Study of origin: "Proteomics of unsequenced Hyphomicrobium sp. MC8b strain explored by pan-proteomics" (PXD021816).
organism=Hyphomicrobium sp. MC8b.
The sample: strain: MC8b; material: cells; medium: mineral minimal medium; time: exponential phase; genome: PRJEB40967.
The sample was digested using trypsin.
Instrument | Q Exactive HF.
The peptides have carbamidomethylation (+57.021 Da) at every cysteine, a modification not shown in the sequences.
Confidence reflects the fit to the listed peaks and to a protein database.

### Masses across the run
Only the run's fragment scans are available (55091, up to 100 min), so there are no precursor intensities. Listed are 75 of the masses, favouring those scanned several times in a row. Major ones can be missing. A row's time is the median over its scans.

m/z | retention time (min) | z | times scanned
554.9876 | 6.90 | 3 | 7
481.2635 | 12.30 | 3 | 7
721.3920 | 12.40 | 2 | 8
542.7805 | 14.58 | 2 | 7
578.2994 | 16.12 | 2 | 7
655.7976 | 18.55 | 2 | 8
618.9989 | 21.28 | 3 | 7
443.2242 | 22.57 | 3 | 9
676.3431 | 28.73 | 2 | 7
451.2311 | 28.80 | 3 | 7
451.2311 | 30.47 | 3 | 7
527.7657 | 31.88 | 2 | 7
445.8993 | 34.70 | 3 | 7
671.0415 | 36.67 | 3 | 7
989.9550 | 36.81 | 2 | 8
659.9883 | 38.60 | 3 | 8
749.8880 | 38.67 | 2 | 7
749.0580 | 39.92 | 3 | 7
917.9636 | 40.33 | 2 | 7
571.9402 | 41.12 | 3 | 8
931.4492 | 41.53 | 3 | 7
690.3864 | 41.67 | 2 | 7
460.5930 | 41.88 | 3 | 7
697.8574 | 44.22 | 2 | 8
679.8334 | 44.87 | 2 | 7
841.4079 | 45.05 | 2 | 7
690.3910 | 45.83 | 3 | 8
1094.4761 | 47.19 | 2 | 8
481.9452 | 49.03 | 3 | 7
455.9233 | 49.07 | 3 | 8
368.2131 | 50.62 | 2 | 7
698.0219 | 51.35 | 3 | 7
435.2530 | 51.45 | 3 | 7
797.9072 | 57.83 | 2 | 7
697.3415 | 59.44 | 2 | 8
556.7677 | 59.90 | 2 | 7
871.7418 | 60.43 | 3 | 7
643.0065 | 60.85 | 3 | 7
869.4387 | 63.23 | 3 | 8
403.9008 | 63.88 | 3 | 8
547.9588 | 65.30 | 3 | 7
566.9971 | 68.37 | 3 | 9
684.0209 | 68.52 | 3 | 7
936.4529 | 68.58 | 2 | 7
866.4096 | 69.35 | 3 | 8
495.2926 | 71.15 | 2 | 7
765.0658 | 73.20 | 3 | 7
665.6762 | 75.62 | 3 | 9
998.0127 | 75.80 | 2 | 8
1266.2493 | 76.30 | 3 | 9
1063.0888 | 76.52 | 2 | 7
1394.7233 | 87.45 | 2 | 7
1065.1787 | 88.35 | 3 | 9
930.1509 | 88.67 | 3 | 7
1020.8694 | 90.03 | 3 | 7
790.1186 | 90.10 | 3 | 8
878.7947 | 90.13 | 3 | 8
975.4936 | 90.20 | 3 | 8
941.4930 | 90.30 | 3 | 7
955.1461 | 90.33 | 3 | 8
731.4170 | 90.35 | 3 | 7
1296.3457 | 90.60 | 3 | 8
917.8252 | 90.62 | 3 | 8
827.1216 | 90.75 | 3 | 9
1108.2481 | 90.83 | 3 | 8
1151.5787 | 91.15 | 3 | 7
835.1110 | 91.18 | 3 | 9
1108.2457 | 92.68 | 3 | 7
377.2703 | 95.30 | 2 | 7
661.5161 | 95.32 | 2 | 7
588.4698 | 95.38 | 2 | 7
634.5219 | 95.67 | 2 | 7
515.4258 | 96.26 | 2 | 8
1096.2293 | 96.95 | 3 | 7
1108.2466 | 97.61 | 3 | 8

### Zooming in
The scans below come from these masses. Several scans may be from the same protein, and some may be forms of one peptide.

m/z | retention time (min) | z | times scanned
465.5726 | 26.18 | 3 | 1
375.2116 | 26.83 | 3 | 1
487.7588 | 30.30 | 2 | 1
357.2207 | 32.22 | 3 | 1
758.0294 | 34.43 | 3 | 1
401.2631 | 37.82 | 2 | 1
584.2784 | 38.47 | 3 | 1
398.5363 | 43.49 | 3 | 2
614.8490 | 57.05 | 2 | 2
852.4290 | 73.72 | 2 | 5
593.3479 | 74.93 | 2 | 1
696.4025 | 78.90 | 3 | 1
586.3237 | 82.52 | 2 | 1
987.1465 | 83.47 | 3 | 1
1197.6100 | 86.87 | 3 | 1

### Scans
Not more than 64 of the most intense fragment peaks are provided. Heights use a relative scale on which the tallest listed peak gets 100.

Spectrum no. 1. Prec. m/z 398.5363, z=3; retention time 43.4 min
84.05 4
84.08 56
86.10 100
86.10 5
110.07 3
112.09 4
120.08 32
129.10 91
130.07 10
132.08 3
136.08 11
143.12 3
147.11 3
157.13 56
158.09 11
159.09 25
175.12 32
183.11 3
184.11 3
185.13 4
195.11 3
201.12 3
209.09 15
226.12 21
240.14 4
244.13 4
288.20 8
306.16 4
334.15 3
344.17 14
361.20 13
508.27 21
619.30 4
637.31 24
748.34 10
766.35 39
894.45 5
Sequence: ALDKEEFWR
How sure: 0.99
Peak annotations:
175.12 y1
361.20 y2
508.27 y3
637.31 y4
766.35 y5
894.45 y6
185.13 b2
158.09 y1-17
344.17 y2-17
619.30 y4-18
748.34 y5-18
157.13 a2
244.13 internal DK
306.16 internal FW-28
334.15 internal FW
84.05 immonium E-18
84.08 immonium K-17
86.10 immonium L/I
112.09 immonium R-17
120.08 immonium F
159.09 immonium W

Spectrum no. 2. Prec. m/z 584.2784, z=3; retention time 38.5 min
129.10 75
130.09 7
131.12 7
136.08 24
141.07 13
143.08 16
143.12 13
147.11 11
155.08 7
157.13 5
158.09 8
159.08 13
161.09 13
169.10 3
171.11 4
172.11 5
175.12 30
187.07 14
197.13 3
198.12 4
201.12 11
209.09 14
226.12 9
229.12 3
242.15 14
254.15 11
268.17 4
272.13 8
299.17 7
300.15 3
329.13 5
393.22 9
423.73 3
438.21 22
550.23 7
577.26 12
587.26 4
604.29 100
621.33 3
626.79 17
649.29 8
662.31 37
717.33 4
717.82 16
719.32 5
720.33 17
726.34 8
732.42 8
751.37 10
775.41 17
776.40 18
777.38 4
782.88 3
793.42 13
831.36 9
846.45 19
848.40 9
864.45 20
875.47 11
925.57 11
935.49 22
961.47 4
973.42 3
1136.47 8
Sequence: ADLQAVYDRDPACTR
How sure: 0.99
From: Serine acetyltransferase (SAMN04488557_4049, A0A1I7NWI5, Hyphomicrobium facile)
Peak annotations:
175.12 y1
604.29 y5
719.32 y6
438.21 y7^2
577.26 y9^2
626.79 y10^2
662.31 y11^2
726.34 y12^2
782.88 y13^2
187.07 b2
300.15 b3
158.09 y1-17
587.26 y5-17
973.42 y8-17
1136.47 y9-17
717.33 y12-18^2
717.82 y12-17^2
159.08 a2
299.17 internal QAV
329.13 internal PAC
550.23 internal YDRD
136.08 immonium Y

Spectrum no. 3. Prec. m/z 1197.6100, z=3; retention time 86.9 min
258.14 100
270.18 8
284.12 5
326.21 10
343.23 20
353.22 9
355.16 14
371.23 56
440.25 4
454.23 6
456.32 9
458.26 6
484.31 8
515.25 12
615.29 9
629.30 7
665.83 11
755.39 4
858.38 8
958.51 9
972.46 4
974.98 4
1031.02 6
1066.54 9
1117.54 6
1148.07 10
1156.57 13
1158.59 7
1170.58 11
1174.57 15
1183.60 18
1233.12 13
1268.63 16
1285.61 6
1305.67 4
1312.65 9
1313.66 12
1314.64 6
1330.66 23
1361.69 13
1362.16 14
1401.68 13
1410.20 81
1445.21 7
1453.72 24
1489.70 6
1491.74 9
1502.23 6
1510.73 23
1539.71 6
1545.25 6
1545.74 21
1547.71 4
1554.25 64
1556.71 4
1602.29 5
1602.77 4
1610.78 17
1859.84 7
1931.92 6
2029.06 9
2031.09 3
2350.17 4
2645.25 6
Sequence: TGVLISNSPGEAVAYAIFNLQDRGPFMINPQDR
How sure: 0.99
Peak annotations:
515.25 y4
629.30 y5
1117.54 y9
1174.57 y10
1330.66 y11
665.83 y11^2
1031.02 y17^2
1066.54 y18^2
1148.07 y19^2
1183.60 y20^2
1233.12 y21^2
1268.63 y22^2
1361.69 y24^2
1410.20 y25^2
1453.72 y26^2
1510.73 y27^2
1554.25 y28^2
1610.78 y29^2
258.14 b3
371.23 b4
484.31 b5
1156.57 y10-18
1312.65 y11-18
1313.66 y11-17
1556.71 y13-17
1401.68 y25-17^2
1445.21 y26-17^2
1502.23 y27-17^2
1545.25 y28-18^2
1545.74 y28-17^2
1602.29 y29-17^2
353.22 b4-18
755.39 b8-17
343.23 a4
456.32 a5
270.18 internal GVL
284.12 internal PGE
355.16 internal PGEA
454.23 internal PGEAV

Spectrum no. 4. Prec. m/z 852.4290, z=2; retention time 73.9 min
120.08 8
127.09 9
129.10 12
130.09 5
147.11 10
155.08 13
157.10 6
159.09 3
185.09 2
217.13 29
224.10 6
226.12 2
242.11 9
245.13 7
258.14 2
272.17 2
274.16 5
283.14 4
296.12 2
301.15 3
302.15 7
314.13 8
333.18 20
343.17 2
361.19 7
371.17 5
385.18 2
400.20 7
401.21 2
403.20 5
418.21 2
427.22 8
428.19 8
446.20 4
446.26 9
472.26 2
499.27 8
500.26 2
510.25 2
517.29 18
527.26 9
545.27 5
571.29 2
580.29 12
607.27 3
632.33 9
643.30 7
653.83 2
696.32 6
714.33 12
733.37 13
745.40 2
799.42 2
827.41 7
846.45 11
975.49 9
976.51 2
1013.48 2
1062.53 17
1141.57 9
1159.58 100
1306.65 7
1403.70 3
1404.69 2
Sequence: VGSGPFPTELTDAVGEK
How sure: 0.90
Peak annotations:
147.11 y1
333.18 y3
1062.53 y10
1159.58 y11
580.29 y11^2
1306.65 y12
653.83 y12^2
1403.70 y13
157.10 b2
301.15 b4
545.27 b6
130.09 y1-17
258.14 y2-18
1141.57 y11-18
571.29 y11-18^2
226.12 b3-18
283.14 b4-18
527.26 b6-18
129.10 a2
127.09 internal GP-28
155.08 internal GP
217.13 internal PF-28
224.10 internal SGP-18
242.11 internal SGP
245.13 internal PF
302.15 internal GPF
120.08 immonium F

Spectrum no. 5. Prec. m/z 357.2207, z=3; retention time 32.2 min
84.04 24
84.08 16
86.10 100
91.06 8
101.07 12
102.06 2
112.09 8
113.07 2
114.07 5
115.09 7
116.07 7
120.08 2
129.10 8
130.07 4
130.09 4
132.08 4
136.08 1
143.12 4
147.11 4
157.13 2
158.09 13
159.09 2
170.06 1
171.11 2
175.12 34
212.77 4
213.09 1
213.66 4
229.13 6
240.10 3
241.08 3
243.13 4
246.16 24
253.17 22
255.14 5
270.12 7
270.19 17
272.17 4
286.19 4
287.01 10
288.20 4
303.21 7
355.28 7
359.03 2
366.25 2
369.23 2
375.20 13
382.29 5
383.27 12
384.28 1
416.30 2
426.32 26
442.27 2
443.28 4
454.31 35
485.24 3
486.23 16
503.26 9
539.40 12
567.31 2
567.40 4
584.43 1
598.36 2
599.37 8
Sequence: LRLAIQEAR
How sure: 0.99
From: Probable transcriptional regulatory protein HYPDE_35803 (HYPDE_35803, N0B981, Hyphomicrobium denitrificans)
Peak annotations:
175.12 y1
246.16 y2
375.20 y3
503.26 y4
270.19 b2
383.27 b3
454.31 b4
567.40 b5
158.09 y1-17
229.13 y2-17
485.24 y4-18
486.23 y4-17
243.13 y4-18^2
253.17 b2-17
366.25 b3-17
355.28 a3
426.32 a4
539.40 a5
84.04 immonium E-18
86.10 immonium L/I
101.07 immonium Q
102.06 immonium E
112.09 immonium R-17

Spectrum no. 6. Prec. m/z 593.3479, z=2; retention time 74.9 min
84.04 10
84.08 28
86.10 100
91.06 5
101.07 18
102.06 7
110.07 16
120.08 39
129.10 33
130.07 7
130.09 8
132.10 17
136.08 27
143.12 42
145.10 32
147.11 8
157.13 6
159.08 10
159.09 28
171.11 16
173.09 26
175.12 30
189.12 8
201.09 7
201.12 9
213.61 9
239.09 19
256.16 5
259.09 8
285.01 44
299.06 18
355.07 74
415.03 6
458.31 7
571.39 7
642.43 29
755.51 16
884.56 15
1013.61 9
Sequence: TAEEIALALVR
How sure: 0.99
From: ATP-dependent RNA helicase DeaD (SAMN04488557_3568, A0A1I7NU21, Hyphomicrobium facile)
Peak annotations:
175.12 y1
458.31 y4
571.39 y5
642.43 y6
755.51 y7
884.56 y8
1013.61 y9
173.09 b2
145.10 a2
256.16 internal ALA
84.04 immonium E-18
86.10 immonium L/I
102.06 immonium E

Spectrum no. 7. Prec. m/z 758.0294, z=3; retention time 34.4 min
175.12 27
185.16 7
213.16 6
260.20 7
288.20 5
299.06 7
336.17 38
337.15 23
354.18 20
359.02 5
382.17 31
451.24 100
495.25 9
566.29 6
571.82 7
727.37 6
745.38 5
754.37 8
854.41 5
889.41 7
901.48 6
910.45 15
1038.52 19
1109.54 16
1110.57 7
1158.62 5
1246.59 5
Sequence: [Gln->pyro-Glu]-QNGVIAMSAGNHAQGVAYHAHR
How sure: 0.90
From: Threonine dehydratase (SAMN04488557_4153, A0A1I7NWT1, Hyphomicrobium facile)
Peak annotations:
175.12 y1
754.37 y6
910.45 y8
1038.52 y9
1109.54 y10
889.41 y17^2
382.17 b4
495.25 b5
566.29 b6
354.18 a4

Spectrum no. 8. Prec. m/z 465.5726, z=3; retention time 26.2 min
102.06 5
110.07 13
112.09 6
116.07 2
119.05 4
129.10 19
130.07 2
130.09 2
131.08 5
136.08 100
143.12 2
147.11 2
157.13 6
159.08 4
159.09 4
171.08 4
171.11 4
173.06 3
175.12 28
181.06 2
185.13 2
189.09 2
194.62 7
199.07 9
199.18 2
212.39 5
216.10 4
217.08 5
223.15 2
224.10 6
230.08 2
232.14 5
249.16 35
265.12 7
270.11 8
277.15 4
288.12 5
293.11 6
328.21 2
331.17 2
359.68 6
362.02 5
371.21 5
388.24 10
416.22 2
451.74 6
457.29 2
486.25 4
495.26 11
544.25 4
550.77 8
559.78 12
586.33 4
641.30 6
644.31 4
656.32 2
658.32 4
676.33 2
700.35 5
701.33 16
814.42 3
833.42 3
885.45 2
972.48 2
Sequence: LYESALGGTDGRR
How sure: 0.99
Peak annotations:
175.12 y1
388.24 y3
194.62 y3^2
331.17 y6^2
359.68 y7^2
416.22 y8^2
451.74 y9^2
495.26 y10^2
559.78 y11^2
641.30 y12^2
277.15 b2
371.21 y3-17
486.25 y4-17
644.31 y6-17
700.35 y7-18
701.33 y7-17
814.42 y8-17
885.45 y9-17
972.48 y10-17
550.77 y11-18^2
249.16 a2
131.08 internal SA-28
143.12 internal LG-28
157.13 internal AL-28
159.08 internal SA
171.11 internal LG
173.06 internal DG
185.13 internal AL
189.09 internal ES-28
199.07 internal ES-18
216.10 internal GGT
217.08 internal ES
265.12 internal YE-28
270.11 internal ESA-18
288.12 internal ESA
293.11 internal YE
102.06 immonium E
112.09 immonium R-17
136.08 immonium Y

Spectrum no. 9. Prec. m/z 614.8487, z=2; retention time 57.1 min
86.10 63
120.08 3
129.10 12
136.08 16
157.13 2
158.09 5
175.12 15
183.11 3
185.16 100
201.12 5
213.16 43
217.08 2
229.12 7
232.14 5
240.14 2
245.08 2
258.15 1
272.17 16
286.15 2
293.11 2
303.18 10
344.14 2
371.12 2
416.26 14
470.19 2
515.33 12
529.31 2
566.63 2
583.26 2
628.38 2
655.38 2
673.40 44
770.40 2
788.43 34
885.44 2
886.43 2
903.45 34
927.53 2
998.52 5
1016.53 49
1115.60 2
Sequence: LVLDDGTVIAGR
How sure: 0.99
From: Carbamoyl phosphate synthase small chain (carA, A0A1I7NWN0, Hyphomicrobium facile)
Peak annotations:
175.12 y1
232.14 y2
303.18 y3
416.26 y4
515.33 y5
673.40 y7
788.43 y8
903.45 y9
1016.53 y10
1115.60 y11
213.16 b2
158.09 y1-17
286.15 y3-17
655.38 y7-18
885.44 y9-18
886.43 y9-17
998.52 y10-18
185.16 a2
183.11 internal TV-18
201.12 internal TV
229.12 internal LD
240.14 internal GTV-18
258.15 internal GTV
344.14 internal LDD
86.10 immonium L/I

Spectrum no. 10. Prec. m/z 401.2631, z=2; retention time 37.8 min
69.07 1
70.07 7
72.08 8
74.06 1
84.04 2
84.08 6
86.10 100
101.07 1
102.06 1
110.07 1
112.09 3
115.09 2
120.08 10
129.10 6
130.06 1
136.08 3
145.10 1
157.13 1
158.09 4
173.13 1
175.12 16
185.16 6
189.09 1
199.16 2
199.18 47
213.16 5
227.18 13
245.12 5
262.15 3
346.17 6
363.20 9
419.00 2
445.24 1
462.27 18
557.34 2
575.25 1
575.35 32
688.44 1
Sequence: LIIVTSR
How sure: 0.99
From: DUF218 domain-containing protein (HYPDE_37548, N0BFF0, Hyphomicrobium denitrificans)
Peak annotations:
175.12 y1
262.15 y2
363.20 y3
462.27 y4
575.35 y5
688.44 y6
227.18 b2
158.09 y1-17
245.12 y2-17
346.17 y3-17
445.24 y4-17
557.34 y5-18
199.18 a2
185.16 internal IV-28
189.09 internal TS
213.16 internal IV
72.08 immonium V
74.06 immonium T
86.10 immonium L/I
112.09 immonium R-17

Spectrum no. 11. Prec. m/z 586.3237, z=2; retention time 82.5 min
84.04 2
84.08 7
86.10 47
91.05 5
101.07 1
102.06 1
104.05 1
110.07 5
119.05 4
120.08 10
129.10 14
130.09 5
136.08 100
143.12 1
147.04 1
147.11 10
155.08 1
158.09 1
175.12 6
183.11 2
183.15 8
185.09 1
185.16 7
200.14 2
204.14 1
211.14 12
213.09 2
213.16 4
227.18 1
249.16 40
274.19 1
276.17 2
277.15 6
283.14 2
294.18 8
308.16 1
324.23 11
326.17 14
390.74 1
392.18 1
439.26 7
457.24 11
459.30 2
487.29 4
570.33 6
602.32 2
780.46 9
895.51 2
Sequence: YLDPLLYFK
How sure: 0.99
From: Serine acetyltransferase (SAMN04488557_4049, A0A1I7NWI5, Hyphomicrobium facile)
Peak annotations:
147.11 y1
294.18 y2
457.24 y3
570.33 y4
780.46 y6
390.74 y6^2
895.51 y7
277.15 b2
392.18 b3
602.32 b5
129.10 y1-18
130.09 y1-17
276.17 y2-18
249.16 a2
183.15 internal PL-28
185.09 internal DP-28
211.14 internal PL
213.09 internal DP
227.18 internal LL
324.23 internal PLL
326.17 internal LDP
439.26 internal LDPL
487.29 internal PLLY
84.08 immonium K-17
86.10 immonium L/I
120.08 immonium F
136.08 immonium Y

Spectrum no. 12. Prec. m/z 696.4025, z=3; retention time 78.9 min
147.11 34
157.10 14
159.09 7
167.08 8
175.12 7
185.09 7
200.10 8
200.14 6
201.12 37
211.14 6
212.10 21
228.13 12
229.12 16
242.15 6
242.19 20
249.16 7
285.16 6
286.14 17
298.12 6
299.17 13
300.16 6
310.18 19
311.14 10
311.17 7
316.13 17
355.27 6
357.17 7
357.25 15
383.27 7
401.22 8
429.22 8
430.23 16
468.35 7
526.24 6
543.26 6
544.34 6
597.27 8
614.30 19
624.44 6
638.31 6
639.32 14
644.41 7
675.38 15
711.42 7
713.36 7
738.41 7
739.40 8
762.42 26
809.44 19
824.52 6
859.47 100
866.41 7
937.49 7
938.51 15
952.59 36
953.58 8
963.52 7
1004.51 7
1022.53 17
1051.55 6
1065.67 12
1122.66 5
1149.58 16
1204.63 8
Sequence: IK[Methyl]VIGVEAQLYPSMLNAVK
How sure: 0.50
From: a variant or close relative of Threonine dehydratase (SAMN04488557_4153, A0A1I7NWT1, Hyphomicrobium facile), if the peptide is right
Peak annotations:
147.11 y1
544.34 y5
675.38 y6
762.42 y7
859.47 y8
430.23 y8^2
1022.53 y9
355.27 b3
468.35 b4
624.44 b6
824.52 b8
952.59 b9
1065.67 b10
1004.51 y9-18
285.16 internal NAV
286.14 internal GVE
298.12 internal PSM-18
299.17 internal LNA
300.16 internal VEA
316.13 internal PSM
357.17 internal GVEA
429.22 internal PSML
543.26 internal PSMLN
614.30 internal PSMLNA

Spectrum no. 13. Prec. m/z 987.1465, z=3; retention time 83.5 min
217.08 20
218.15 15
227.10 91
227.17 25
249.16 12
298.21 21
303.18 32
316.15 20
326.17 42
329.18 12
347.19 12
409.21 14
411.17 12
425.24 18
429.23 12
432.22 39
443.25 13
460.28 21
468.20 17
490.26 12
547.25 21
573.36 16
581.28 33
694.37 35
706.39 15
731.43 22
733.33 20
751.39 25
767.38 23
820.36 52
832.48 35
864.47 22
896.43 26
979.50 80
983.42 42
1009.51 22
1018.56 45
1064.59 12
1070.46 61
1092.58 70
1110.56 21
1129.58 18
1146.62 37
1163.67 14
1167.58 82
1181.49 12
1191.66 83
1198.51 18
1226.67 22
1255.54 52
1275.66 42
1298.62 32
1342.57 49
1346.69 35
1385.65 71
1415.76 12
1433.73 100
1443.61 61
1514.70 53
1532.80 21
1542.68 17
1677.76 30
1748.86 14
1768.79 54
Sequence: AW[Oxidation]HGLLGLDLVPEVTSGQSYSWDEQR
How sure: 0.45
Runners-up: AWH[Oxidation]GLLGLDLVPEVTSGQSYSWDEQR (0.25)
From: Carbamoyl phosphate synthase small chain (carA, A0A1I7NWN0, Hyphomicrobium facile), if the peptide is right
Peak annotations for the first candidate:
303.18 y2
432.22 y3
547.25 y4
733.33 y5
820.36 y6
983.42 y7
1070.46 y8
1198.51 y9
1255.54 y10
1342.57 y11
1443.61 y12
1542.68 y13
1768.79 y15
468.20 b4
581.28 b5
694.37 b6
751.39 b7
864.47 b8
979.50 b9
1092.58 b10
1191.66 b11
1181.49 y9-17
1064.59 a10
227.10 internal PE
227.17 internal LL
326.17 internal VPE
425.24 internal DLVP

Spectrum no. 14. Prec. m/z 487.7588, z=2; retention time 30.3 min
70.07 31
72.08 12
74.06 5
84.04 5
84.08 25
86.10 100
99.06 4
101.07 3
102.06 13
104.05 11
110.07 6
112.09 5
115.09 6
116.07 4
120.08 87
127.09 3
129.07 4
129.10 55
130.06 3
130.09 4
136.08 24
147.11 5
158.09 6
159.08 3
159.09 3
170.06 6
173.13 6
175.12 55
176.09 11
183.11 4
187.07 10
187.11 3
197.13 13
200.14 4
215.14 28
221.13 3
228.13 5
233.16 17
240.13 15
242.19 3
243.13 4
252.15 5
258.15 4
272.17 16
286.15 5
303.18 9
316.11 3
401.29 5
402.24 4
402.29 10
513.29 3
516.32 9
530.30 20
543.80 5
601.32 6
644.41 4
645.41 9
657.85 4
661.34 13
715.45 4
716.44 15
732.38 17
Sequence: ELAMQVQR
How sure: 0.99
From: ATP-dependent RNA helicase DeaD (SAMN04488557_3568, A0A1I7NU21, Hyphomicrobium facile)
Peak annotations:
175.12 y1
303.18 y2
402.24 y3
530.30 y4
661.34 y5
732.38 y6
243.13 b2
158.09 y1-17
286.15 y2-17
102.06 a1
215.14 a2
72.08 immonium V
84.04 immonium E-18
86.10 immonium L/I
101.07 immonium Q
104.05 immonium M
112.09 immonium R-17

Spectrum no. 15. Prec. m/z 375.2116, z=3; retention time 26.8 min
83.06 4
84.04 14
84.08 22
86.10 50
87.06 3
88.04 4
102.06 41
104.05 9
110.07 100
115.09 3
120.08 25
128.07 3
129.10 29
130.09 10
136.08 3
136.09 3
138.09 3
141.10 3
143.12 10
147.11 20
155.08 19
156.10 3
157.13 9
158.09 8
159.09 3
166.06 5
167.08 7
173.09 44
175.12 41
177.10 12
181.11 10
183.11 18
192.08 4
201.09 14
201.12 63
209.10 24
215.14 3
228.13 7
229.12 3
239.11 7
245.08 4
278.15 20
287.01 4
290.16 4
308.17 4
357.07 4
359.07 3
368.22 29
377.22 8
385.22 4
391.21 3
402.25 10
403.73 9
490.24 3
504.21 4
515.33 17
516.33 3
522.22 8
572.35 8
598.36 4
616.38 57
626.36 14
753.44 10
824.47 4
Sequence: AEVAHTLNLR
How sure: 0.99
From: Ribosome-binding factor A (rbfA, N0BIN8, Hyphomicrobium denitrificans)
Peak annotations:
175.12 y1
402.25 y3
515.33 y4
616.38 y5
753.44 y6
377.22 y6^2
824.47 y7
201.09 b2
158.09 y1-17
385.22 y3-17
598.36 y5-18
368.22 y6-18^2
403.73 y7-18^2
490.24 b5-18
173.09 a2
181.11 internal AH-28
201.12 internal EV-28
209.10 internal AH
215.14 internal TL
228.13 internal LN
229.12 internal EV
239.11 internal HT
308.17 internal VAH
84.04 immonium E-18
86.10 immonium L/I
87.06 immonium N
102.06 immonium E
110.07 immonium H

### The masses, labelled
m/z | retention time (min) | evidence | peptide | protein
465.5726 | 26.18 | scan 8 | LYESALGGTDGRR | -
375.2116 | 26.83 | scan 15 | AEVAHTLNLR | rbfA
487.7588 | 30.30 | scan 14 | ELAMQVQR | ATP-dependent RNA helicase DeaD (A0A1I7NU21)
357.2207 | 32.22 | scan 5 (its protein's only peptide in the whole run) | LRLAIQEAR | Probable transcriptional regulatory protein HYPDE_35803 (N0B981) (rests on one peptide)
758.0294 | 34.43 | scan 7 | [Gln->pyro-Glu]-QNGVIAMSAGNHAQGVAYHAHR | Threonine dehydratase (A0A1I7NWT1)
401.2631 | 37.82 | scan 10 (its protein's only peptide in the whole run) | LIIVTSR | DUF218 domain-containing protein (N0BFF0) (rests on one peptide)
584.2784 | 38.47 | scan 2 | ADLQAVYDRDPACTR | Serine acetyltransferase (A0A1I7NWI5)
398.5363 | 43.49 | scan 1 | ALDKEEFWR | -
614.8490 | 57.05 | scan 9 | LVLDDGTVIAGR | carA
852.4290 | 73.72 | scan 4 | VGSGPFPTELTDAVGEK | -
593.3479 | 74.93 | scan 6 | TAEEIALALVR | ATP-dependent RNA helicase DeaD (A0A1I7NU21)
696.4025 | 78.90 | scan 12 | IK[Methyl]VIGVEAQLYPSMLNAVK (uncertain) | a variant or close relative of Threonine dehydratase (A0A1I7NWT1), if the peptide is right
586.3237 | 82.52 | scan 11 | YLDPLLYFK | Serine acetyltransferase (A0A1I7NWI5)
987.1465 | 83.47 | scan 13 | AW[Oxidation]HGLLGLDLVPEVTSGQSYSWDEQR (only a guess) | carA, if the peptide is right
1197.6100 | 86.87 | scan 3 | TGVLISNSPGEAVAYAIFNLQDRGPFMINPQDR | -

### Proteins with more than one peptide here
- Scans 2 and 11: 2 peptides of Serine acetyltransferase (SAMN04488557_4049, A0A1I7NWI5, Hyphomicrobium facile). These scans cover residues 91-114 of its 275 residues.
- Scans 6 and 14: 2 peptides of ATP-dependent RNA helicase DeaD (SAMN04488557_3568, A0A1I7NU21, Hyphomicrobium facile). These scans cover residues 84-91 and 411-421 of its 646 residues.